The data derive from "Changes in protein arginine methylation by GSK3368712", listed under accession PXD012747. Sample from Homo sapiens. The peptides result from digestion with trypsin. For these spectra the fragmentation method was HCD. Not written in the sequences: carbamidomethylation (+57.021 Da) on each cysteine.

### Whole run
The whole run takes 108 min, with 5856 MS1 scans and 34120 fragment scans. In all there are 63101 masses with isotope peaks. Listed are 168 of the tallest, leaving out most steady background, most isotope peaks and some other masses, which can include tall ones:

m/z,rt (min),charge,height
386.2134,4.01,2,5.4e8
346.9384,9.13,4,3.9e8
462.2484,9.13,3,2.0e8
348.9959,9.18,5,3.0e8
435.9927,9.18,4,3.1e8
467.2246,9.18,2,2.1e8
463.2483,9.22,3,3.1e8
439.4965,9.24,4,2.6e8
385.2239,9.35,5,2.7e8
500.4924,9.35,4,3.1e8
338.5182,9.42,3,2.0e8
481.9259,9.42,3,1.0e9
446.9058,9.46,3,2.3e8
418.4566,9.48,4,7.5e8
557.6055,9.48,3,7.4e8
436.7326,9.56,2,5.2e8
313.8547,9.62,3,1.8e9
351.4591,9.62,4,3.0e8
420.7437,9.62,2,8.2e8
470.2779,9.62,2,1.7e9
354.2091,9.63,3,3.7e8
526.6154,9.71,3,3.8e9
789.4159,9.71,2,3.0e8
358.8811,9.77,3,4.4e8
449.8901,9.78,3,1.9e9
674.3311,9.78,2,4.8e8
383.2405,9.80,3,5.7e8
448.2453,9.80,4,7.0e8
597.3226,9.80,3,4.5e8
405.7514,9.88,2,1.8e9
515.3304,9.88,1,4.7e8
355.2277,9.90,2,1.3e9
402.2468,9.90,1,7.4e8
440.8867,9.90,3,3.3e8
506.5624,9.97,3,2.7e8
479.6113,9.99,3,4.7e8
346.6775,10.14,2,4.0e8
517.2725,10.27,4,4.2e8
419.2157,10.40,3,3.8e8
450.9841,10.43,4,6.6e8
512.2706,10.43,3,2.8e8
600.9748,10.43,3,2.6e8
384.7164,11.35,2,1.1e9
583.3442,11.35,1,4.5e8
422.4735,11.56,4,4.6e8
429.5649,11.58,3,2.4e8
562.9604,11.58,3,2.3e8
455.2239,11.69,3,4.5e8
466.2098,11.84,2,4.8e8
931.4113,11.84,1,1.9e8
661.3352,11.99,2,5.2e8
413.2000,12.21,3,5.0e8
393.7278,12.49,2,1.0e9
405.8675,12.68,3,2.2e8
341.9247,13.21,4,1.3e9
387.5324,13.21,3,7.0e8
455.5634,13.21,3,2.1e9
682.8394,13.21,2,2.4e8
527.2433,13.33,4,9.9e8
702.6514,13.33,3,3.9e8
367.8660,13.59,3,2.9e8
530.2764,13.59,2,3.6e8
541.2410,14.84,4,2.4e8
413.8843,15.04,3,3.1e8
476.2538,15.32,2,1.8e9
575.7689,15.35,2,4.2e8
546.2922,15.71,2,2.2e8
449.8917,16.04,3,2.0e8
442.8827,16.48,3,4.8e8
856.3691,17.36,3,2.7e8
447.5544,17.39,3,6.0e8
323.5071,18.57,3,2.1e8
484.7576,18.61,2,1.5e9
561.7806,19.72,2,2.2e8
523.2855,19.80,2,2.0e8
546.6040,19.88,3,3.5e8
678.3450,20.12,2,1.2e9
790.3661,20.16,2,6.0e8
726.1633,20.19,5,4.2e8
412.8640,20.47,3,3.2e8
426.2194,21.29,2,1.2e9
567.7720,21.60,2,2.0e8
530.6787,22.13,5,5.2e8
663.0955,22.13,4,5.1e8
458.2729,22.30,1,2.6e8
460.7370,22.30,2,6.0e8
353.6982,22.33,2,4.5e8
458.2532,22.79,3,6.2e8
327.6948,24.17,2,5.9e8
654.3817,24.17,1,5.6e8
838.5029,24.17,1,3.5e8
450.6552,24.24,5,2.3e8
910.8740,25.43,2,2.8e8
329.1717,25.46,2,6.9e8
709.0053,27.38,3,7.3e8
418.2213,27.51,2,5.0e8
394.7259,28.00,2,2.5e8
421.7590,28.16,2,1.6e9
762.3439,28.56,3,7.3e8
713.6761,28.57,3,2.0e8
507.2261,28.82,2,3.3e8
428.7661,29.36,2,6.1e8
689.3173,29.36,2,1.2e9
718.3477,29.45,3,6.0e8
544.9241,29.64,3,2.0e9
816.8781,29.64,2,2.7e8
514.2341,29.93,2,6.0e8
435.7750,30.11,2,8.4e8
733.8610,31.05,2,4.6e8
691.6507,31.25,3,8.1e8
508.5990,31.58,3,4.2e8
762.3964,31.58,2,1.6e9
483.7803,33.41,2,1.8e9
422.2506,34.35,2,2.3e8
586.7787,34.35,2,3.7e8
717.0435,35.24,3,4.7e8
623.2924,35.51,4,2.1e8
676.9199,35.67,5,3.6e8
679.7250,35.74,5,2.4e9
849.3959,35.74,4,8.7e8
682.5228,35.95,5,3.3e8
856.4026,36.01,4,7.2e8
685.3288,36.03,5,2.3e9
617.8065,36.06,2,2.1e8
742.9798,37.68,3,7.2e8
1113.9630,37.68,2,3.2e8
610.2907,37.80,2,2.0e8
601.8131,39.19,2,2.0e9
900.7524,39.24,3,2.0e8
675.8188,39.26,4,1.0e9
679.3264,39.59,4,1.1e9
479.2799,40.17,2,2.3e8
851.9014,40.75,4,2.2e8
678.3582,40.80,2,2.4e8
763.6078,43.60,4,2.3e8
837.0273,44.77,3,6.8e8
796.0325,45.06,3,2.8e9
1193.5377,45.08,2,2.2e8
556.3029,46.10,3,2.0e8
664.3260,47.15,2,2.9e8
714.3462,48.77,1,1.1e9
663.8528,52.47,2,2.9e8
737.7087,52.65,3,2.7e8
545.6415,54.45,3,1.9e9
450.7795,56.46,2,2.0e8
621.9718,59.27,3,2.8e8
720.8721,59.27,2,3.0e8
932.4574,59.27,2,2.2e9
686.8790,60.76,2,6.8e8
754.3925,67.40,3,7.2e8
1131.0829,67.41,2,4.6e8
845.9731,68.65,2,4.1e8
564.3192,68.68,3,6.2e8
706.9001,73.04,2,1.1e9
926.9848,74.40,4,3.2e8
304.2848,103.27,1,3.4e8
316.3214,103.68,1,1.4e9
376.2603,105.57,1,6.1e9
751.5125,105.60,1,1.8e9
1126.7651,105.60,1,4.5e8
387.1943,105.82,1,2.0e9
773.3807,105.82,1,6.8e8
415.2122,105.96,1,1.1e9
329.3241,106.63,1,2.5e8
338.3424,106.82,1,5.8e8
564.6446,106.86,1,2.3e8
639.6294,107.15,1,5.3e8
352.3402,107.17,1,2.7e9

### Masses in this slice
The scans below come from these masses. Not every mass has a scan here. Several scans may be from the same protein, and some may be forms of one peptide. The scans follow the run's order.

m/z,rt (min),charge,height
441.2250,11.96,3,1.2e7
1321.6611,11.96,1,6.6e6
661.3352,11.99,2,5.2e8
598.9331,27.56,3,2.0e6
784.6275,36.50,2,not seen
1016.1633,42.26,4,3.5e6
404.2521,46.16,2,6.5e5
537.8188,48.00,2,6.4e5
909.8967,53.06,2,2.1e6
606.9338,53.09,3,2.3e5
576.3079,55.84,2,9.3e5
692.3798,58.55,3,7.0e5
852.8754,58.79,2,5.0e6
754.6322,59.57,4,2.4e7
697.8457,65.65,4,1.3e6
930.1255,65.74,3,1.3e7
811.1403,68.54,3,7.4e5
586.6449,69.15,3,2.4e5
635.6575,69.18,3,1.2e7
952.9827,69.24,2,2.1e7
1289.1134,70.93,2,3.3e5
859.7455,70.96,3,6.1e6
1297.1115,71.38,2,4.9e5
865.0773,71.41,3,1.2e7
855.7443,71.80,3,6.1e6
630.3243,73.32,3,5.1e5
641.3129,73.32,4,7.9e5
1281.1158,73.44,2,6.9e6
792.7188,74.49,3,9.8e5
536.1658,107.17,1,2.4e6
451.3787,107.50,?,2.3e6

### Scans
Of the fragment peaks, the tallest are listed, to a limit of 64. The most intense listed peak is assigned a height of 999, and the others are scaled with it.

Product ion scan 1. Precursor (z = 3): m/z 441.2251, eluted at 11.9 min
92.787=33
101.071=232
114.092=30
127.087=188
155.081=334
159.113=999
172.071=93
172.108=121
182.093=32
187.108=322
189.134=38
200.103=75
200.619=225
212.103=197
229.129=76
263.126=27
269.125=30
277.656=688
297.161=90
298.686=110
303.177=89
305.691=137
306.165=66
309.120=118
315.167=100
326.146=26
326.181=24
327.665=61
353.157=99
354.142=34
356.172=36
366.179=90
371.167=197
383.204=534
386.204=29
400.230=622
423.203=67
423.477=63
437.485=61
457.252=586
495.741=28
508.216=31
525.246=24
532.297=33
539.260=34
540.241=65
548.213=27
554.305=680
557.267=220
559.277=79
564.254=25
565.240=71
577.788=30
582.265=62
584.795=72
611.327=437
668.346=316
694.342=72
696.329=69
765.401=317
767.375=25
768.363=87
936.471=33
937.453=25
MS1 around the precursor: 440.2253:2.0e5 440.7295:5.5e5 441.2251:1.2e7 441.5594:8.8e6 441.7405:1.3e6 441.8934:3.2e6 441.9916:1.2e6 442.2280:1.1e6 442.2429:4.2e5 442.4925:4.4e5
Peptide: SVQAGNPGGPGPGGR[Methyl] [99%]
Protein: Far upstream element-binding protein 1 (FUBP1, Q96AE4)
Fragment ions: 101.071 is imm(Q) | 127.087 is internal-PG-CO | 155.081 is internal-PG | 159.113 is a2+ | 172.071 is internal-GN | 172.108 is y1-NH3+ | 187.108 is b2+ | 189.134 is y1+ | 200.103 is internal-QA | 200.619 is y4++ | 212.103 is internal-NP | 229.129 is y5++ | 269.125 is internal-GNP | 277.656 is y6++ | 303.177 is y3+ | 306.165 is y7++ | 315.167 is b3+ | 326.146 is internal-GNPG | 366.179 is internal-PGGPG | 371.167 is internal-QAGN | 383.204 is y9++ | 386.204 is b4+ | 400.230 is y4+ | 457.252 is y5+ | 495.741 is y12-NH3++ | 539.260 is b6-H2O+ | 540.241 is b6-NH3+ | 554.305 is y6+ | 557.267 is b6+ | 611.327 is y7+ | 668.346 is y8+ | 765.401 is y9+ | 768.363 is b9+ | 936.471 is y11+

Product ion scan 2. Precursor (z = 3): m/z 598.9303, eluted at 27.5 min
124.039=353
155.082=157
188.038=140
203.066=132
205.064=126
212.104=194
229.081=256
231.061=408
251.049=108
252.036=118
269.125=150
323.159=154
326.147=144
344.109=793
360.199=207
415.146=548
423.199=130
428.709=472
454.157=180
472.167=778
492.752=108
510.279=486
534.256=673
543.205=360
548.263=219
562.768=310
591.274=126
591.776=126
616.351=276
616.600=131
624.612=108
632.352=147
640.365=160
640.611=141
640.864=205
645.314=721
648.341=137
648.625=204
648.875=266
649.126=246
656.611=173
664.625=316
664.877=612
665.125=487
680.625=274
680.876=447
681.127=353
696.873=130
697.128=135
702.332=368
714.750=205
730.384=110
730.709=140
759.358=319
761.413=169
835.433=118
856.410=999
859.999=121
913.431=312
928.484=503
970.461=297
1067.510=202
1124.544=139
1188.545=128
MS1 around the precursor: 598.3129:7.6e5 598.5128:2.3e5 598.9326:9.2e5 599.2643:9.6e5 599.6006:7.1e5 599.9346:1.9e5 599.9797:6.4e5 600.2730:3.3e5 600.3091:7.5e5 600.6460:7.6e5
Peptide: [Acetyl]-ADDAGAAGGPGGPGGPGMGNR[Methyl] [99%]
Protein: Small ribosomal subunit protein uS5 (RPS2, P15880)
Fragment ions: 155.082 is internal-GP | 203.066 is internal-DD-CO | 212.104 is internal-GGP | 229.081 is b2+ | 231.061 is internal-DD | 269.125 is internal-GGPG | 323.159 is y6++ | 344.109 is b3+ | 360.199 is y3+ | 415.146 is b4+ | 423.199 is internal-PGGPGG | 428.709 is y9++ | 454.157 is b5-H2O+ | 472.167 is b5+ | 534.256 is y12++ | 543.205 is b6+ | 548.263 is y5+ | 562.768 is y13++ | 591.274 is y14++ | 591.776 is y14++ 13C | 645.314 is y6+ | 702.332 is y7+ | 759.358 is y8+ | 856.410 is y9+ | 913.431 is y10+ | 970.461 is y11+ | 1067.510 is y12+

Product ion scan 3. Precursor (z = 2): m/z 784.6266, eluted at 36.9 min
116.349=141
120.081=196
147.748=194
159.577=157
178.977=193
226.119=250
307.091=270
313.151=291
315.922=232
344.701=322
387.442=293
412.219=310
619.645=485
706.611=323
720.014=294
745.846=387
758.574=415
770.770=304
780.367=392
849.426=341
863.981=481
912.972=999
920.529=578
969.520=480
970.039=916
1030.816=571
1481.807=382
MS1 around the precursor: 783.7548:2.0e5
Peptide: not identified

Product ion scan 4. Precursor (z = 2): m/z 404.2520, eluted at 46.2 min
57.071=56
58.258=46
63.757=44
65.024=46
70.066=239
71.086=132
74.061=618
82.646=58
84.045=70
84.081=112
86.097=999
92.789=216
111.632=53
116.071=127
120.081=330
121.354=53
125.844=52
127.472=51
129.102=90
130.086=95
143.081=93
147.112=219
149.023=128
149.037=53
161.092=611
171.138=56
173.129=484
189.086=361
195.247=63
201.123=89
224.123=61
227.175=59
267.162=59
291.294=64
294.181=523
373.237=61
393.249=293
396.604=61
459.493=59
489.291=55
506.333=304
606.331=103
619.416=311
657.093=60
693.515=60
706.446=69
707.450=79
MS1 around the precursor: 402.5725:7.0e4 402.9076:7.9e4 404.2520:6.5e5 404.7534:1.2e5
Peptide: TSILVFK [99%]
Protein: Serine/threonine-protein kinase RIO1 (RIOK1, Q9BRS2)
Fragment ions: 74.061 is a1+ | 84.081 is imm(K-NH3) | 86.097 is imm(L/I) | 120.081 is imm(F) | 129.102 is y1-H2O+ | 130.086 is y1-NH3+ | 147.112 is y1+ | 161.092 is a2+ | 173.129 is internal-SI-CO | 189.086 is b2+ | 201.123 is internal-SI | 227.175 is internal-IL | 294.181 is y2+ | 393.249 is y3+ | 506.333 is y4+ | 619.416 is y5+ | 706.446 is y6+

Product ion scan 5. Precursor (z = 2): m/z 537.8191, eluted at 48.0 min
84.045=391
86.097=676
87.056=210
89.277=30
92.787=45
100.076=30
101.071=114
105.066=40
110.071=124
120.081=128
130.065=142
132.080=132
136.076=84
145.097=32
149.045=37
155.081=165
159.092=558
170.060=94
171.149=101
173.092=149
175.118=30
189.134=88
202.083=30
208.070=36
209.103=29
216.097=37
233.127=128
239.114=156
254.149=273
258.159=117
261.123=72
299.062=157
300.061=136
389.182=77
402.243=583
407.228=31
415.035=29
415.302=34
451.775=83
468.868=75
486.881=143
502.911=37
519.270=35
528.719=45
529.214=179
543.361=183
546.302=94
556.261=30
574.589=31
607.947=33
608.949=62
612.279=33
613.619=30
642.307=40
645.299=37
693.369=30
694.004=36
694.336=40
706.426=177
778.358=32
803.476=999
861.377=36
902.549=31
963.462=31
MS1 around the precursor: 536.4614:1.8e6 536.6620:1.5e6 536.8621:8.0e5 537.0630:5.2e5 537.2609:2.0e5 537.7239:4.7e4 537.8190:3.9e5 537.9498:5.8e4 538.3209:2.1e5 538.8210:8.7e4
Peptide: ATVPYQLLR[Methyl] [99%]
Protein: Glucocorticoid-induced transcript 1 protein (GLCCI1, Q86VQ1)
Fragment ions: 84.045 is imm(Q-NH3) | 86.097 is imm(L/I) | 101.071 is imm(Q) | 136.076 is imm(Y) | 145.097 is a2+ | 155.081 is b2-H2O+ | 173.092 is b2+ | 189.134 is y1+ | 233.127 is internal-PY-CO | 254.149 is b3-H2O+ | 261.123 is internal-PY | 389.182 is internal-PYQ | 402.243 is y6++ | 415.302 is y3+ | 451.775 is y7++ | 543.361 is y4+ | 706.426 is y5+ | 803.476 is y6+ | 902.549 is y7+

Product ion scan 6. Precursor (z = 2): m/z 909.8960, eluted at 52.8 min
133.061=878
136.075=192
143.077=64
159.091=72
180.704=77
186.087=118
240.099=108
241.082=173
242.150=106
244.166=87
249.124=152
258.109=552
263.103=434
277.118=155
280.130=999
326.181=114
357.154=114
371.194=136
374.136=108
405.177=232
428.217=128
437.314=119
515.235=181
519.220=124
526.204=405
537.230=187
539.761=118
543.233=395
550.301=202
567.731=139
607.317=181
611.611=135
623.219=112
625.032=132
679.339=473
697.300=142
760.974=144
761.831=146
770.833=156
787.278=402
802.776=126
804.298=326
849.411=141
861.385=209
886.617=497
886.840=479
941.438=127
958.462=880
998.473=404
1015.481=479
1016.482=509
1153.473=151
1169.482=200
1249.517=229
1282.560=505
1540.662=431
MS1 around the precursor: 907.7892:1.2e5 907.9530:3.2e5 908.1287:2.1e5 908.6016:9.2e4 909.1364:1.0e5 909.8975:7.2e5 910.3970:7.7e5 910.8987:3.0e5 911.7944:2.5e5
Peptide: GQGNWNM[Oxidation]GPPGGLQEFN [99%]
Protein: Far upstream element-binding protein 1 (FUBP1, Q96AE4)
Fragment ions: 133.061 is y1+ | 159.091 is imm(W) | 186.087 is b2+ | 240.099 is internal-QE-H2O | 242.150 is internal-LQ | 249.124 is internal-EF-CO | 258.109 is internal-QE | 263.103 is y2-NH3+ | 277.118 is internal-EF | 280.130 is y2+ | 357.154 is b4+ | 371.194 is internal-LQE | 405.177 is internal-QEF | 515.235 is a5+ | 519.220 is y4-H2O+ | 526.204 is b5-NH3+ | 537.230 is y4+ | 543.233 is b5+ | 550.301 is internal-PPGGLQ | 787.278 is b7-NH3+ | 804.298 is b7+ | 941.438 is y9-NH3+ | 958.462 is y9+ | 998.473 is y10-NH3+ | 1015.481 is y10+ | 1016.482 is y10+ 13C | 1169.482 is b12+ | 1282.560 is b13+

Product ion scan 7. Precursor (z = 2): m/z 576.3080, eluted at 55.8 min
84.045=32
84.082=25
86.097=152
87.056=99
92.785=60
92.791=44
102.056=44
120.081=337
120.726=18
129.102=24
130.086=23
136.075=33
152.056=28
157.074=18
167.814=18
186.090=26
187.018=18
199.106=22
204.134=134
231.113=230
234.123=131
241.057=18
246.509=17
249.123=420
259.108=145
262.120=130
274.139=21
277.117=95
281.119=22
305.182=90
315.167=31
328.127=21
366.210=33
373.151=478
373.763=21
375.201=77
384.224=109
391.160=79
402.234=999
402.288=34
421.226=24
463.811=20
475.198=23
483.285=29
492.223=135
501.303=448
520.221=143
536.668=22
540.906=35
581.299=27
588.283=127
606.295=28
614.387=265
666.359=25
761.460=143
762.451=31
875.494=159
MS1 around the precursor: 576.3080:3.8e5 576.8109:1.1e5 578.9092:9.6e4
Peptide: EFNFIVPTGK [99%]
Protein: Far upstream element-binding protein 1 (FUBP1, Q96AE4)
Fragment ions: 84.045 is imm(E-H2O) | 84.082 is imm(K-NH3) | 86.097 is imm(L/I) | 87.056 is imm(N) | 102.056 is a1+ | 120.081 is imm(F) | 129.102 is y1-H2O+ | 130.086 is y1-NH3+ | 199.106 is internal-PT | 204.134 is y2+ | 234.123 is internal-FN-CO | 249.123 is a2+ | 259.108 is b2-H2O+ | 262.120 is internal-FN | 277.117 is b2+ | 305.182 is y3+ | 373.151 is b3-H2O+ | 375.201 is internal-NFI | 384.224 is y4-H2O+ | 391.160 is b3+ | 402.234 is y4+ | 501.303 is y5+ | 520.221 is b4-H2O+ | 614.387 is y6+ | 761.460 is y7+ | 875.494 is y8+

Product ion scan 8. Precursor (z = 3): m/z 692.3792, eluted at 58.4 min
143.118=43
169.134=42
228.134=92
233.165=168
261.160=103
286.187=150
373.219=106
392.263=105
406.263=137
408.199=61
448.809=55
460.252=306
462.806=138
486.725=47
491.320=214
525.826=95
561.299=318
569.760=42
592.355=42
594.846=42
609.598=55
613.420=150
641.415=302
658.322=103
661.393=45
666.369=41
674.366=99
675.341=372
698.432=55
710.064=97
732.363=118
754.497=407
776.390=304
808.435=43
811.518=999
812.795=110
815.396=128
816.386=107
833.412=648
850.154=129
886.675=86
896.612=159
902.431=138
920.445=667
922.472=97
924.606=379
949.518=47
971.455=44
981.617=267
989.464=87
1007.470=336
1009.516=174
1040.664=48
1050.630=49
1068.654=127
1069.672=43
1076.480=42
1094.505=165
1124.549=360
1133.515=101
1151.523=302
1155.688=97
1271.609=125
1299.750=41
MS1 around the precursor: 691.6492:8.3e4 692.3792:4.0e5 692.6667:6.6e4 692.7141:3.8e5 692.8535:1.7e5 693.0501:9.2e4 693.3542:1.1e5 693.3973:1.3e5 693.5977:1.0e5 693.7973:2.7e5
Peptide: IR[Methyl]FPILGLGSSSGTNTSSPR[Methyl] [85%]
Protein: AT-rich interactive domain-containing protein 3B (ARID3B, Q8IVW6)
Fragment ions: 228.134 is internal-GLG | 286.187 is y2+ | 373.219 is y3+ | 406.263 is b7++ | 408.199 is y8-H2O++ | 460.252 is y4+ | 462.806 is b8++ | 491.320 is b9++ | 525.826 is b10-H2O++ | 561.299 is y5+ | 613.420 is a5+ | 641.415 is b5+ | 658.322 is y6-NH3+ | 675.341 is y6+ | 754.497 is b6+ | 776.390 is y7+ | 808.435 is b16++ | 811.518 is b7+ | 815.396 is y8-H2O+ | 816.386 is y8-NH3+ | 833.412 is y8+ | 896.612 is a8+ | 902.431 is y9-H2O+ | 920.445 is y9+ | 924.606 is b8+ | 981.617 is b9+ | 989.464 is y10-H2O+ | 1007.470 is y10+ | 1040.664 is a10+ | 1068.654 is b10+ | 1094.505 is y11+ | 1133.515 is y12-H2O+ | 1151.523 is y12+ | 1155.688 is b11+ | 1299.750 is b13+

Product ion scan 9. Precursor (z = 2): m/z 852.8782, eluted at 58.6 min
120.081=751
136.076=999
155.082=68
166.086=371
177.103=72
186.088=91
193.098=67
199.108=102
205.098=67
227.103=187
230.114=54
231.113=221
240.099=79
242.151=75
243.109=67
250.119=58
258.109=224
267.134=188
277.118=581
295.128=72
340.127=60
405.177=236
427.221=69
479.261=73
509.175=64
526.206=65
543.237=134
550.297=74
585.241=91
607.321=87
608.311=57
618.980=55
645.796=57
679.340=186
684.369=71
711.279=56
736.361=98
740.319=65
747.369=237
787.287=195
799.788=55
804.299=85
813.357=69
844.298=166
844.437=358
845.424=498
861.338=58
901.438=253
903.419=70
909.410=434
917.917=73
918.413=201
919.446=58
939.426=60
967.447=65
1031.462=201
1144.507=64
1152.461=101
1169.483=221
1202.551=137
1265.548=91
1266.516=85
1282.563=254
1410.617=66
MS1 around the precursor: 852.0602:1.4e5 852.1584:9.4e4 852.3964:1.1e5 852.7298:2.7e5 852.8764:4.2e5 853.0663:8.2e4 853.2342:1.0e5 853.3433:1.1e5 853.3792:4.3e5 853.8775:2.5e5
Against scan 6, this peptide measures about 114.04 Da lighter. Recurring here: scan 6's b2+, b5+, b7+, b12+ and b13+. Shifted by that mass: scan 6's y10+ to 901.438 (y9+ here).
Peptide: GQGNWNM[Oxidation]GPPGGLQEF [99%]
Protein: Far upstream element-binding protein 1 (FUBP1, Q96AE4)
Fragment ions: 120.081 is imm(F) | 155.082 is internal-GP | 166.086 is y1+ | 186.088 is b2+ | 230.114 is internal-QE-CO | 240.099 is internal-QE-H2O | 242.151 is internal-LQ | 243.109 is b3+ | 258.109 is internal-QE | 277.118 is y2-H2O+ | 295.128 is y2+ | 340.127 is b4-NH3+ | 405.177 is y3-H2O+ | 526.206 is b5-NH3+ | 543.237 is b5+ | 550.297 is internal-PPGGLQ | 747.369 is y7+ | 787.287 is b7-NH3+ | 804.299 is b7+ | 844.298 is b8-NH3+ | 861.338 is b8+ | 901.438 is y9+ | 1031.462 is y10-NH3+ | 1144.507 is y11-H2O+ | 1152.461 is b12-NH3+ | 1169.483 is b12+ | 1265.548 is b13-NH3+ | 1282.563 is b13+ | 1410.617 is b14+

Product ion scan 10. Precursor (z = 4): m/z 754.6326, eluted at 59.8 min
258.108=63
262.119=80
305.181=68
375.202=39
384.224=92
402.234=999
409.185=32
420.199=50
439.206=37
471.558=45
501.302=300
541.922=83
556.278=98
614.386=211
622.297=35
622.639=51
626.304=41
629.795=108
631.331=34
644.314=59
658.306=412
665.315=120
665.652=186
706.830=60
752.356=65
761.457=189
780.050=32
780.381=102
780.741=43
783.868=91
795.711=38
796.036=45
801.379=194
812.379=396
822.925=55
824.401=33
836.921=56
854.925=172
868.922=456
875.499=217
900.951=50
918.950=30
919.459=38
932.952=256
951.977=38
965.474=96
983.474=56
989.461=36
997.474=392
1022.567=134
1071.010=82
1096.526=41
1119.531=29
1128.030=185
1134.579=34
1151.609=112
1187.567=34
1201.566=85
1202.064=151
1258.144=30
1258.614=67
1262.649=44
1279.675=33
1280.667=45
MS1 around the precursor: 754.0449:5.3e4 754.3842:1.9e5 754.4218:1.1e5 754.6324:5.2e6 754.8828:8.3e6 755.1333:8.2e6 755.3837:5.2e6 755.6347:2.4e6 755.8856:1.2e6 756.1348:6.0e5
Peptide: GR[Dimethyl]GRGQGNWNM[Oxidation]GPPGGLQEFNFIVPTGK [40%] / GRGR[Dimethyl]GQGNWNM[Oxidation]GPPGGLQEFNFIVPTGK [40%]
Protein: Far upstream element-binding protein 1 (FUBP1, Q96AE4)
Fragment ions, taking the likeliest candidate: 258.108 is internal-QE | 262.119 is internal-FN | 305.181 is y3+ | 375.202 is internal-NFI | 384.224 is y4-H2O+ | 402.234 is y4+ | 409.185 is internal-FNF | 420.199 is b11+++ | 439.206 is b12+++ | 471.558 is b13+++ | 501.302 is y5+ | 541.922 is b16+++ | 556.278 is b10++ | 614.386 is y6+ | 622.297 is b18+++ | 629.795 is b11++ | 631.331 is y11-H2O++ | 658.306 is b12++ | 665.315 is b19+++ | 665.652 is b19+++ 13C | 706.830 is b13++ | 752.356 is b21+++ | 761.457 is y7+ | 783.868 is b15++ | 801.379 is b22+++ | 812.379 is b16++ | 868.922 is b17++ | 875.499 is y8+ | 932.952 is b18++ | 997.474 is b19++ | 1022.567 is y9+ | 1071.010 is b20++ | 1128.030 is b21++ | 1134.579 is y10-NH3+ | 1151.609 is y10+ | 1201.566 is b22++ | 1202.064 is b22++ 13C | 1262.649 is y11-NH3+ | 1279.675 is y11+

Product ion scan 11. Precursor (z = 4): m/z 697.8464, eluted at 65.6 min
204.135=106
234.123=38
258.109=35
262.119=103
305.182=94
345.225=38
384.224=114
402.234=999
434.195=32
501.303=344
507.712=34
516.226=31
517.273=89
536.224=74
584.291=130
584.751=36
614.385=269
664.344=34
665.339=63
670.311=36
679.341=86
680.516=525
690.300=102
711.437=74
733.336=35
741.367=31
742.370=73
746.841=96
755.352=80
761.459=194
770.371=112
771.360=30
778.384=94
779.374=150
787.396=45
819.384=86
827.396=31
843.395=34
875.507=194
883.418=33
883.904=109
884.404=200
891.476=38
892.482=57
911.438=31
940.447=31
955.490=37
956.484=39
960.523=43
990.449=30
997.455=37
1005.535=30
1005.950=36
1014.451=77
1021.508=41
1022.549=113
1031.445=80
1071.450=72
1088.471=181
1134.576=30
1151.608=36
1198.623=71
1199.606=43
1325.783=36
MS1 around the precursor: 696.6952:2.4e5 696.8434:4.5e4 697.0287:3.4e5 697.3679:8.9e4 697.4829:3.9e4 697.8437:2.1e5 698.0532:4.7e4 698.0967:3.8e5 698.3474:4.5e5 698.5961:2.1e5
Against scan 7, the neutral mass is about 1636.76 Da heavier. Shared peaks include that scan's y2+, y3+, y4+, y5+, y6+, y7+ and y8+.
Peptide: GR[Methyl]GQGNWNM[Oxidation]GPPGGLQEFNFIVPTGK [99%]
Protein: Far upstream element-binding protein 1 (FUBP1, Q96AE4)
Fragment ions: 204.135 is y2+ | 234.123 is internal-FN-CO | 258.109 is internal-QE | 262.119 is internal-FN | 305.182 is y3+ | 384.224 is y4-H2O+ | 402.234 is y4+ | 434.195 is b8-NH3++ | 501.303 is y5+ | 507.712 is b9-NH3++ | 516.226 is b9++ | 536.224 is b10-NH3++ | 584.291 is b6+ | 584.751 is b11-NH3++ | 614.385 is y6+ | 670.311 is b13++ | 690.300 is b14-NH3++ | 742.370 is a7+ | 746.841 is b15-NH3++ | 755.352 is b15++ | 761.459 is y7+ | 770.371 is b7+ | 819.384 is b16++ | 875.507 is y8+ | 883.904 is b17++ | 884.404 is b8+ | 1005.535 is y9-NH3+ | 1005.950 is b19-NH3++ | 1014.451 is b19++ | 1022.549 is y9+ | 1031.445 is b9+ | 1071.450 is b10-NH3+ | 1088.471 is b10+ | 1134.576 is y10-NH3+ | 1151.608 is y10+

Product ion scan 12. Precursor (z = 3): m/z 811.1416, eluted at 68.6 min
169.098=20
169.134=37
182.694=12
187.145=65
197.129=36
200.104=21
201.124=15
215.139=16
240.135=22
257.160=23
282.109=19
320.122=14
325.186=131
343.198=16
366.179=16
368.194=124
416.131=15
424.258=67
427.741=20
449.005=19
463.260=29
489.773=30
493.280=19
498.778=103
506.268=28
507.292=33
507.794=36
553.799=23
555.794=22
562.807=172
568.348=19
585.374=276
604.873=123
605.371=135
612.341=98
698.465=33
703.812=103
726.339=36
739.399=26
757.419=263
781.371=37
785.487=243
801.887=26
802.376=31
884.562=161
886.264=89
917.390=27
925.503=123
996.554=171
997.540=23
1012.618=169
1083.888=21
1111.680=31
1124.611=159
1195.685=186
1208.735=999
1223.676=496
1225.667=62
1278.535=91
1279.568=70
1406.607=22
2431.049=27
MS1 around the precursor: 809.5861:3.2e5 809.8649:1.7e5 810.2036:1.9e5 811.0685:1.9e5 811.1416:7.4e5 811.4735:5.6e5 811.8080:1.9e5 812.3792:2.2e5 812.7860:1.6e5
Peptide: ESLR[Methyl]GSIPAAQVPVQVSIPSLIR [99%]
Protein: Zinc finger protein 318 (ZNF318, Q5VUA4)
Fragment ions: 169.098 is internal-PA | 169.134 is internal-VP-CO | 197.129 is internal-VP | 200.104 is internal-AQ | 201.124 is internal-SL | 240.135 is internal-PAA | 325.186 is internal-QVP | 368.194 is internal-PAAQ | 424.258 is internal-QVPV | 427.741 is b8++ | 463.260 is b9++ | 489.773 is b10-H2O++ | 498.778 is b10++ | 553.799 is b11-H2O++ | 562.807 is b11++ | 568.348 is y5-NH3+ | 585.374 is y5+ | 604.873 is y11++ | 605.371 is y11++ 13C | 612.341 is b12++ | 698.465 is y6+ | 757.419 is b7+ | 785.487 is y7+ | 884.562 is y8+ | 925.503 is b9+ | 996.554 is b10+ | 1012.618 is y9+ | 1111.680 is y10+ | 1124.611 is b11+ | 1195.685 is a12+ | 1208.735 is y11+ | 1223.676 is b12+

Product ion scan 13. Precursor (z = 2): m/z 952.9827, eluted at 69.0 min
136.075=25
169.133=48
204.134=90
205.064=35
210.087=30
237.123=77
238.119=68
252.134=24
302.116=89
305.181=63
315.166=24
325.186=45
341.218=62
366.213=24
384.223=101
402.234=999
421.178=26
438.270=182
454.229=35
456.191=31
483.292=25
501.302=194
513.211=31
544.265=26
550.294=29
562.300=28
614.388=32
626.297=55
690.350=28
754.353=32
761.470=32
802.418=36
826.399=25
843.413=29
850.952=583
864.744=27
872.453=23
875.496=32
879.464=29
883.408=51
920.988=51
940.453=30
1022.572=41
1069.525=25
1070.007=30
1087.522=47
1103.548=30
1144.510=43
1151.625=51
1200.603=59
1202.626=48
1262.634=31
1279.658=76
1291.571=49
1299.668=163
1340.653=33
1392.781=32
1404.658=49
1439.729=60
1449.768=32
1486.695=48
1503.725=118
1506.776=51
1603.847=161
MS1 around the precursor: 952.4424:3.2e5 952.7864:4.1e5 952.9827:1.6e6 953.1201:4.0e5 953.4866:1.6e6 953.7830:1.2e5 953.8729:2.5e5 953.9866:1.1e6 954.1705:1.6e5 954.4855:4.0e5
Compared with scan 7, this peptide measures about 753.35 Da heavier. The peaks in common include that scan's y2+, y3+, y4+, y5+, y6+ and y8+. Shifted by that mass: that scan's b3+ to 1144.510 (b11+ here).
Peptide: M[Oxidation]GPPGGLQEFNFIVPTGK [99%]
Protein: Far upstream element-binding protein 1 (FUBP1, Q96AE4)
Fragment ions: 204.134 is y2+ | 205.064 is b2+ | 238.119 is b3-CH4SO+ | 252.134 is internal-GPP | 302.116 is b3+ | 305.181 is y3+ | 325.186 is internal-PGGL | 384.223 is y4-H2O+ | 402.234 is y4+ | 456.191 is b5+ | 483.292 is y5-H2O+ | 501.302 is y5+ | 513.211 is b6+ | 550.294 is internal-PPGGLQ | 562.300 is b7-CH4SO+ | 614.388 is y6+ | 626.297 is b7+ | 754.353 is b8+ | 802.418 is y15++ | 850.952 is y16++ | 875.496 is y8+ | 879.464 is y17++ | 883.408 is b9+ | 920.988 is p-CH4SO++ | 1022.572 is y9+ | 1144.510 is b11+ | 1262.634 is y11-NH3+ | 1279.658 is y11+ | 1291.571 is b12+ | 1340.653 is b13-CH4SO+ | 1404.658 is b13+ | 1439.729 is b14-CH4SO+ | 1449.768 is y13+ | 1486.695 is b14-NH3+ | 1503.725 is b14+ | 1506.776 is y14+ | 1603.847 is y15+

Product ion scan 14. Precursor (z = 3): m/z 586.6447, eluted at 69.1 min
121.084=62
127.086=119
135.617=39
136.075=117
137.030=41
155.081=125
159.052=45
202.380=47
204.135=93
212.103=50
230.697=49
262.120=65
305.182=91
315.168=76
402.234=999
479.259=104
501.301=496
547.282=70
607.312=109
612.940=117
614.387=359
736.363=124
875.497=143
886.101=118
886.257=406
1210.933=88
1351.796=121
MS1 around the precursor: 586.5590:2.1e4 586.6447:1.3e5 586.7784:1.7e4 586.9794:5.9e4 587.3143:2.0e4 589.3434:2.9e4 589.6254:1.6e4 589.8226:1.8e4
Against scan 7, this peptide measures about 606.31 Da heavier. The peaks in common include scan 7's y2+, y3+, y4+, y5+, y6+ and y8+.
Peptide: GPPGGLQEFNFIVPTGK [99%]
Protein: Far upstream element-binding protein 1 (FUBP1, Q96AE4)
Fragment ions: 127.086 is a2+ | 155.081 is b2+ | 204.135 is y2+ | 212.103 is internal-PGG | 262.120 is internal-FN | 305.182 is y3+ | 402.234 is y4+ | 479.259 is b6+ | 501.301 is y5+ | 607.312 is b7+ | 614.387 is y6+ | 736.363 is b8+ | 875.497 is y8+

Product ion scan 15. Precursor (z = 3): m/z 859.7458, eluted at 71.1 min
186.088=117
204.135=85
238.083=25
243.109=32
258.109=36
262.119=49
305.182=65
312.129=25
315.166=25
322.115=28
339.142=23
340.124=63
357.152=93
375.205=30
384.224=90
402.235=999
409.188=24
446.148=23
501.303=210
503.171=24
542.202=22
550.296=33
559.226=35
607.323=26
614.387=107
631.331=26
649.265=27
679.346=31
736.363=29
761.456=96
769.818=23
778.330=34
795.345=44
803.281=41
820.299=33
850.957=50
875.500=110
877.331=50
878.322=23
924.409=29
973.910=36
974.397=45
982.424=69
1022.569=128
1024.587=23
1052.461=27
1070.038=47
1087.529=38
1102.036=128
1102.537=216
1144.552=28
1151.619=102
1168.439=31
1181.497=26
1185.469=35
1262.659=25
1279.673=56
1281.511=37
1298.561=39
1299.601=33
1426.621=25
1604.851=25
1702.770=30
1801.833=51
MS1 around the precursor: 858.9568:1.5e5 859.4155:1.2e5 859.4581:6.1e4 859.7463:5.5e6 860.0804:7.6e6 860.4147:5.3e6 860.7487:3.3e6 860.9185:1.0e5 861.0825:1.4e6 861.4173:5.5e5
Compared with scan 13, this peptide measures about 672.26 Da heavier. The peaks in common include that scan's y3+, y4+, y5+, y6+, y8+, y9+, y11+ and y16++. Shifted by that mass: scan 13's b2+ to 877.331 (b8+ here), b6+ to 1185.469 (b12+ here), b7+ to 1298.561 (b13+ here), b8+ to 1426.621 (b14+ here).
Peptide: GQGNW[Oxidation]NM[Oxidation]GPPGGLQEFNFIVPTGK [90%]
Protein: Far upstream element-binding protein 1 (FUBP1, Q96AE4)
Fragment ions: 186.088 is b2+ | 204.135 is y2+ | 243.109 is b3+ | 258.109 is internal-QE | 262.119 is internal-FN | 305.182 is y3+ | 339.142 is b4-H2O+ | 340.124 is b4-NH3+ | 357.152 is b4+ | 375.205 is internal-NFI | 384.224 is y4-H2O+ | 402.235 is y4+ | 409.188 is internal-FNF | 501.303 is y5+ | 542.202 is b5-NH3+ | 550.296 is internal-PPGGLQ | 559.226 is b5+ | 614.387 is y6+ | 631.331 is y11-H2O++ | 761.456 is y7+ | 803.281 is b7-NH3+ | 820.299 is b7+ | 850.957 is y16++ | 875.500 is y8+ | 877.331 is b8+ | 1022.569 is y9+ | 1102.036 is y20-H2O++ | 1102.537 is y20-NH3++ | 1151.619 is y10+ | 1168.439 is b12-NH3+ | 1185.469 is b12+ | 1279.673 is y11+ | 1298.561 is b13+ | 1426.621 is b14+

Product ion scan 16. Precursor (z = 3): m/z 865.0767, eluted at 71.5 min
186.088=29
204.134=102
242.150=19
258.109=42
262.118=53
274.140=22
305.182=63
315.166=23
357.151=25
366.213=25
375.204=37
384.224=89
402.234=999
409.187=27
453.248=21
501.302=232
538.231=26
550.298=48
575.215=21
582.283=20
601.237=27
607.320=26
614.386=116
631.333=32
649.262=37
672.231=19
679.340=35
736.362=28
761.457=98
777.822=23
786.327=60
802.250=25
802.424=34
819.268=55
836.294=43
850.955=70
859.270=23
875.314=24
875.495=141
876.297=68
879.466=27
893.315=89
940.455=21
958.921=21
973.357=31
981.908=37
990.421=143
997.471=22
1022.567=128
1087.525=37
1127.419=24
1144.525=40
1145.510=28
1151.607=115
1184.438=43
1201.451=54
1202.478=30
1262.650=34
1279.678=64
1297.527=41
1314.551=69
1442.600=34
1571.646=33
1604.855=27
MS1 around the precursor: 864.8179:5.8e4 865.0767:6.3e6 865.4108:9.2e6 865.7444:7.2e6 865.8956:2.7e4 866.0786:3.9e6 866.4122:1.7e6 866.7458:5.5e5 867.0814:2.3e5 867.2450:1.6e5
Against scan 15, this peptide measures about 15.99 Da heavier. Shared peaks include that scan's y5+, y6+, y7+, y8+, y9+, y10+, y11+ and y16++. Shifted by that mass: scan 15's b5+ to 575.215, b7+ to 836.294, b8+ to 893.315, b12+ to 1201.451, b13+ to 1314.551.
Peptide: GQGNW[Dioxidation]NM[Oxidation]GPPGGLQEFNFIVPTGK [90%]
Protein: Far upstream element-binding protein 1 (FUBP1, Q96AE4)
Fragment ions: 186.088 is b2+ | 204.134 is y2+ | 242.150 is y5-H2O++ | 258.109 is internal-QE | 262.118 is internal-FN | 305.182 is y3+ | 357.151 is b4+ | 375.204 is internal-NFI | 384.224 is y4-H2O+ | 402.234 is y4+ | 409.187 is internal-FNF | 453.248 is internal-PGGLQ | 501.302 is y5+ | 538.231 is internal-EFNF | 550.298 is internal-PPGGLQ | 575.215 is b5+ | 582.283 is internal-PGGLQE | 614.386 is y6+ | 631.333 is y11-H2O++ | 672.231 is b6-NH3+ | 761.457 is y7+ | 802.424 is y15++ | 819.268 is b7-NH3+ | 836.294 is b7+ | 850.955 is y16++ | 875.314 is b8-H2O+ | 875.495 is y8+ | 876.297 is b8-NH3+ | 879.466 is y17++ | 893.315 is b8+ | 973.357 is b9-NH3+ | 1022.567 is y9+ | 1127.419 is b11-NH3+ | 1151.607 is y10+ | 1184.438 is b12-NH3+ | 1201.451 is b12+ | 1262.650 is y11-NH3+ | 1279.678 is y11+ | 1297.527 is b13-NH3+ | 1314.551 is b13+ | 1442.600 is b14+ | 1571.646 is b15+

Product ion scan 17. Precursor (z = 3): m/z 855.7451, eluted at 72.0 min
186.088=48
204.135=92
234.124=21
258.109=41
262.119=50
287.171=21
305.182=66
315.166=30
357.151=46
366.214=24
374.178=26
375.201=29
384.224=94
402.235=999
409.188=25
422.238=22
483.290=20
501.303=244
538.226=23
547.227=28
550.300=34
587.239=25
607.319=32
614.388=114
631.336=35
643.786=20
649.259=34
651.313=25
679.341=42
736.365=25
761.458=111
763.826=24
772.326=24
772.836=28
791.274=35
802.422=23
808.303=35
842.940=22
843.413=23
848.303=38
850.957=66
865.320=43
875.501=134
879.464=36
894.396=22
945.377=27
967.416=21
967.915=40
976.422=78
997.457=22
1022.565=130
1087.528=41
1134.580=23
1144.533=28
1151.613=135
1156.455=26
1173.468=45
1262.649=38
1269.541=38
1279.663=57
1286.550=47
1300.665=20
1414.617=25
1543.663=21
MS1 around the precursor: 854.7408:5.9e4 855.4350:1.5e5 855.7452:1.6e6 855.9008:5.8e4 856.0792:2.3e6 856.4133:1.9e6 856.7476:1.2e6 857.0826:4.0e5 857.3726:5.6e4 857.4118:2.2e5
Compared with scan 15, the neutral mass is about 12.00 Da lighter. Shared peaks include that scan's y5+, y6+, y7+, y8+, y9+, y10+, y11+ and y16++. Shifted by that mass: scan 15's b5+ to 547.227, b7+ to 808.303, b8+ to 865.320, b12+ to 1173.468, b13+ to 1286.550.
Peptide: GQGNW[Trp->Kynurenin]NM[Oxidation]GPPGGLQEFNFIVPTGK [90%]
Protein: Far upstream element-binding protein 1 (FUBP1, Q96AE4)
Fragment ions: 186.088 is b2+ | 204.135 is y2+ | 234.124 is internal-FN-CO | 258.109 is internal-QE | 262.119 is internal-FN | 287.171 is y3-H2O+ | 305.182 is y3+ | 357.151 is b4+ | 375.201 is internal-NFI | 384.224 is y4-H2O+ | 402.235 is y4+ | 409.188 is internal-FNF | 422.238 is internal-PPGGL | 483.290 is y5-H2O+ | 501.303 is y5+ | 538.226 is internal-EFNF | 547.227 is b5+ | 550.300 is internal-PPGGLQ | 614.388 is y6+ | 631.336 is y11-H2O++ | 761.458 is y7+ | 791.274 is b7-NH3+ | 802.422 is y15++ | 808.303 is b7+ | 848.303 is b8-NH3+ | 850.957 is y16++ | 865.320 is b8+ | 875.501 is y8+ | 879.464 is y17++ | 1022.565 is y9+ | 1134.580 is y10-NH3+ | 1151.613 is y10+ | 1156.455 is b12-NH3+ | 1173.468 is b12+ | 1262.649 is y11-NH3+ | 1269.541 is b13-NH3+ | 1279.663 is y11+ | 1286.550 is b13+ | 1414.617 is b14+ | 1543.663 is b15+

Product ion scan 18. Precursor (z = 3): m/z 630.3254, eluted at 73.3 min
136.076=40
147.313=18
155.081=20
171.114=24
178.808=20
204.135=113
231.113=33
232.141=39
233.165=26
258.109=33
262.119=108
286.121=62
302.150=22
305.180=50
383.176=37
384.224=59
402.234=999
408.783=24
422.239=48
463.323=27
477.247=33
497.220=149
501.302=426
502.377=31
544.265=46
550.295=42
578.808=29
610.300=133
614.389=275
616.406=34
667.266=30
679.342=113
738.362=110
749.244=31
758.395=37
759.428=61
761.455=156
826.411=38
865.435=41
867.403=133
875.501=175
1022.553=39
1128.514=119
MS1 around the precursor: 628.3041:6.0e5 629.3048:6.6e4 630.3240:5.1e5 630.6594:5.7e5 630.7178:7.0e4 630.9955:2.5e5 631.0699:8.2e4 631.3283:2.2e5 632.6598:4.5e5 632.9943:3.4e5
Compared with scan 13, this peptide measures about 16.00 Da lighter. Recurring here: that scan's y2+, y3+, y4+, y5+, y6+, y8+ and y9+. Moved by the same mass: that scan's b3+ to 286.121, b6+ to 497.220, b7+ to 610.300, b8+ to 738.362, b9+ to 867.403.
Peptide: MGPPGGLQEFNFIVPTGK [99%]
Protein: Far upstream element-binding protein 1 (FUBP1, Q96AE4)
Fragment ions: 155.081 is internal-GP | 171.114 is internal-GL | 204.135 is y2+ | 258.109 is internal-QE | 262.119 is internal-FN | 286.121 is b3+ | 305.180 is y3+ | 383.176 is b4+ | 384.224 is y4-H2O+ | 402.234 is y4+ | 422.239 is internal-PPGGL | 497.220 is b6+ | 501.302 is y5+ | 550.295 is internal-PPGGLQ | 610.300 is b7+ | 614.389 is y6+ | 738.362 is b8+ | 761.455 is y7+ | 867.403 is b9+ | 875.501 is y8+ | 1022.553 is y9+ | 1128.514 is b11+

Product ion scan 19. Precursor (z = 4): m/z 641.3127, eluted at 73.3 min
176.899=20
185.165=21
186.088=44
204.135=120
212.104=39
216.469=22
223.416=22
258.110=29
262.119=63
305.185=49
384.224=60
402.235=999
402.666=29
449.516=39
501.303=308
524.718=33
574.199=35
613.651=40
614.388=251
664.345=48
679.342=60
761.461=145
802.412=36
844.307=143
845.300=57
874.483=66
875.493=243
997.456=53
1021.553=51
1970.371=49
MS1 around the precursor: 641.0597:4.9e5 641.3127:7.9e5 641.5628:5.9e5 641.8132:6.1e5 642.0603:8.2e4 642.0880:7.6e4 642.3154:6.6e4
Peptide: GQGNWNM[Oxidation]GPPGGLQEFNFIVPTGK isolated at M+1 [75%] / GQGNW[Oxidation]NMGPPGGLQEFNFIVPTGK isolated at M+1 [10%]
Protein: Far upstream element-binding protein 1 (FUBP1, Q96AE4)
Fragment ions, taking the likeliest candidate: 186.088 is b2+ | 204.135 is y2+ | 212.104 is internal-PGG | 258.110 is internal-QE | 262.119 is internal-FN | 305.185 is y3+ | 384.224 is y4-H2O+ | 402.235 is y4+ | 501.303 is y5+ | 614.388 is y6+ | 761.461 is y7+ | 802.412 is y15++ | 844.307 is b8-NH3+ | 875.493 is y8+

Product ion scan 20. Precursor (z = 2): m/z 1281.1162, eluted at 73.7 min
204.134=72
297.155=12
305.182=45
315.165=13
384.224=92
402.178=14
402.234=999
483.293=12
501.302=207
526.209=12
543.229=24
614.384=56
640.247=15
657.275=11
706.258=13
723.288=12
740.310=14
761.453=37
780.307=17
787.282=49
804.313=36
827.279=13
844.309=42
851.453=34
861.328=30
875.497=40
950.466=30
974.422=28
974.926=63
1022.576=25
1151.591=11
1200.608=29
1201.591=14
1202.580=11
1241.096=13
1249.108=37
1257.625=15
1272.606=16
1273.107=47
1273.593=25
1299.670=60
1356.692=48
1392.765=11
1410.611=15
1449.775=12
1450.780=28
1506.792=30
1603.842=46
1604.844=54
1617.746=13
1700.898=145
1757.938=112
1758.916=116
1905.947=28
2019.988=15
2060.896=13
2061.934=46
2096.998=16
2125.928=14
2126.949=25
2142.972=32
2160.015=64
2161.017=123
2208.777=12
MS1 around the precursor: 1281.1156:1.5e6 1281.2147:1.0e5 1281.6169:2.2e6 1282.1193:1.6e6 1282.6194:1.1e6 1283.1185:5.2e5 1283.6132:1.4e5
Relative to scan 15, this peptide measures about 16.00 Da lighter. Shared peaks include that scan's y2+, y3+, y4+, y5+, y6+, y7+, y8+ and y9+. Shifted by that mass: that scan's b5+ to 543.229, b7+ to 804.313, b8+ to 861.328, b14+ to 1410.611.
Peptide: GQGNWNM[Oxidation]GPPGGLQEFNFIVPTGK [99%]
Protein: Far upstream element-binding protein 1 (FUBP1, Q96AE4)
Fragment ions: 204.134 is y2+ | 305.182 is y3+ | 384.224 is y4-H2O+ | 402.234 is y4+ | 483.293 is y5-H2O+ | 501.302 is y5+ | 526.209 is b5-NH3+ | 543.229 is b5+ | 614.384 is y6+ | 640.247 is b6-NH3+ | 657.275 is b6+ | 740.310 is b7-CH4SO+ | 761.453 is y7+ | 787.282 is b7-NH3+ | 804.313 is b7+ | 844.309 is b8-NH3+ | 861.328 is b8+ | 875.497 is y8+ | 1022.576 is y9+ | 1249.108 is p-CH4SO++ | 1272.606 is p-NH3++ | 1273.107 is p-NH3++ 13C | 1392.765 is y12+ | 1410.611 is b14+ | 1449.775 is y13+ | 1506.792 is y14+ | 1603.842 is y15+ | 1604.844 is y15+ 13C | 1700.898 is y16+ | 1757.938 is y17+ | 2142.972 is b20-NH3+ | 2160.015 is b20+ | 2161.017 is b20+ 13C

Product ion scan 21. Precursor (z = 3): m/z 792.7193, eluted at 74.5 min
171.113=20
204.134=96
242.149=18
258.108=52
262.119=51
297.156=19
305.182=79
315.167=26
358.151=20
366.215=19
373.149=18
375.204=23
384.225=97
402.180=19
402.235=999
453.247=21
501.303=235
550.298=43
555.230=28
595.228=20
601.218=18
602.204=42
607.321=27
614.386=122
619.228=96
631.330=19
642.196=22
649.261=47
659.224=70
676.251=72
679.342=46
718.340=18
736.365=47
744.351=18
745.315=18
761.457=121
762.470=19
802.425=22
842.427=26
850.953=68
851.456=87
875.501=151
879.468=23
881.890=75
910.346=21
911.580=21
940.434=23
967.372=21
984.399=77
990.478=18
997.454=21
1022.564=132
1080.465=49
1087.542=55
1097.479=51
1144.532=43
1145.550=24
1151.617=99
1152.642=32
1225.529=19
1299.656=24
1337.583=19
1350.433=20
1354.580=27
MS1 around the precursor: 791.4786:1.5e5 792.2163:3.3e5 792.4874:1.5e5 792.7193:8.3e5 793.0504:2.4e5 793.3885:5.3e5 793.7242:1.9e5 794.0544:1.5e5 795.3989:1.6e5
Compared with scan 20, the neutral mass is about 185.08 Da lighter. The peaks in common include that scan's y2+, y3+, y4+, y5+, y6+, y7+, y8+ and y9+. Moved by the same mass: that scan's b5+ to 358.151 (b3+ here), b7+ to 619.228 (b5+ here), b8+ to 676.251 (b6+ here), b14+ to 1225.529 (b12+ here).
Peptide: GNWNM[Oxidation]GPPGGLQEFNFIVPTGK [98%]
Protein: Far upstream element-binding protein 1 (FUBP1, Q96AE4)
Fragment ions: 171.113 is internal-GL | 204.134 is y2+ | 242.149 is y5-H2O++ | 258.108 is internal-QE | 262.119 is internal-FN | 305.182 is y3+ | 358.151 is b3+ | 375.204 is internal-NFI | 384.225 is y4-H2O+ | 402.235 is y4+ | 453.247 is internal-PGGLQ | 501.303 is y5+ | 550.298 is internal-PPGGLQ | 555.230 is b5-CH4SO+ | 601.218 is b5-H2O+ | 602.204 is b5-NH3+ | 614.386 is y6+ | 619.228 is b5+ | 631.330 is y11-H2O++ | 659.224 is b6-NH3+ | 676.251 is b6+ | 761.457 is y7+ | 802.425 is y15++ | 850.953 is y16++ | 851.456 is y16++ 13C | 875.501 is y8+ | 879.468 is y17++ | 910.346 is b9-NH3+ | 967.372 is b10-NH3+ | 984.399 is b10+ | 1022.564 is y9+ | 1080.465 is b11-NH3+ | 1097.479 is b11+ | 1151.617 is y10+ | 1225.529 is b12+ | 1354.580 is b13+

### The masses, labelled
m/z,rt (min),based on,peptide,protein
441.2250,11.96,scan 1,SVQAGNPGGPGPGGR[Methyl],FUBP1
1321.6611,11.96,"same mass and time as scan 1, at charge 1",SVQAGNPGGPGPGGR[Methyl],FUBP1
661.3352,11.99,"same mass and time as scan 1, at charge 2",SVQAGNPGGPGPGGR[Methyl],FUBP1
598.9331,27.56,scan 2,[Acetyl]-ADDAGAAGGPGGPGGPGMGNR[Methyl],RPS2
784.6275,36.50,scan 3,unlabelled,-
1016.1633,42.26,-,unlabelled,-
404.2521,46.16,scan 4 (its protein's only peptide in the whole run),TSILVFK,RIOK1 (rests on one peptide)
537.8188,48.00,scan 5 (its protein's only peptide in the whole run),ATVPYQLLR[Methyl],GLCCI1 (rests on one peptide)
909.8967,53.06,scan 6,GQGNWNM[Oxidation]GPPGGLQEFN,FUBP1
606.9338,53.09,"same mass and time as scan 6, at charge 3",GQGNWNM[Oxidation]GPPGGLQEFN,FUBP1
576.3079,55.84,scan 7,EFNFIVPTGK,FUBP1
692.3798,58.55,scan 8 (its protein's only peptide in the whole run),IR[Methyl]FPILGLGSSSGTNTSSPR[Methyl],ARID3B (rests on one peptide)
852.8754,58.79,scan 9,GQGNWNM[Oxidation]GPPGGLQEF,FUBP1
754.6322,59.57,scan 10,GR[Dimethyl]GRGQGNWNM[Oxidation]GPPGGLQEFNFIVPTGK (site uncertain),FUBP1
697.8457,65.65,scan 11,GR[Methyl]GQGNWNM[Oxidation]GPPGGLQEFNFIVPTGK,FUBP1
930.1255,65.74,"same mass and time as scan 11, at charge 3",GR[Methyl]GQGNWNM[Oxidation]GPPGGLQEFNFIVPTGK,FUBP1
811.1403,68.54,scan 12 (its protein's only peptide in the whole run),ESLR[Methyl]GSIPAAQVPVQVSIPSLIR,ZNF318 (rests on one peptide)
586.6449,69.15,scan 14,GPPGGLQEFNFIVPTGK,FUBP1
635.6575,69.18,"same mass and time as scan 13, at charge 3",M[Oxidation]GPPGGLQEFNFIVPTGK,FUBP1
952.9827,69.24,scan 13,M[Oxidation]GPPGGLQEFNFIVPTGK,FUBP1
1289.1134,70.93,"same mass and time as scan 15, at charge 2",GQGNW[Oxidation]NM[Oxidation]GPPGGLQEFNFIVPTGK,FUBP1
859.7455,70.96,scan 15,GQGNW[Oxidation]NM[Oxidation]GPPGGLQEFNFIVPTGK,FUBP1
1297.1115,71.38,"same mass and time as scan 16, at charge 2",GQGNW[Dioxidation]NM[Oxidation]GPPGGLQEFNFIVPTGK,FUBP1
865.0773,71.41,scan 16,GQGNW[Dioxidation]NM[Oxidation]GPPGGLQEFNFIVPTGK,FUBP1
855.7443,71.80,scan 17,GQGNW[Trp->Kynurenin]NM[Oxidation]GPPGGLQEFNFIVPTGK,FUBP1
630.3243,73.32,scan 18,MGPPGGLQEFNFIVPTGK,FUBP1
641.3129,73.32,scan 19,GQGNWNM[Oxidation]GPPGGLQEFNFIVPTGK isolated at M+1 (site uncertain),FUBP1
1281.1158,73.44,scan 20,GQGNWNM[Oxidation]GPPGGLQEFNFIVPTGK,FUBP1
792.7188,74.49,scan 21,GNWNM[Oxidation]GPPGGLQEFNFIVPTGK,FUBP1
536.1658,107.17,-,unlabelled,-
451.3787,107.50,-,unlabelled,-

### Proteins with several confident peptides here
- Scans 1, 6, 7, 9, 10, 11, 13, 14, 15, 16, 17, 18, 19, 20 and 21: 10 peptides of Far upstream element-binding protein 1 (FUBP1, Q96AE4). These scans cover residues 345-387 of its 644 residues.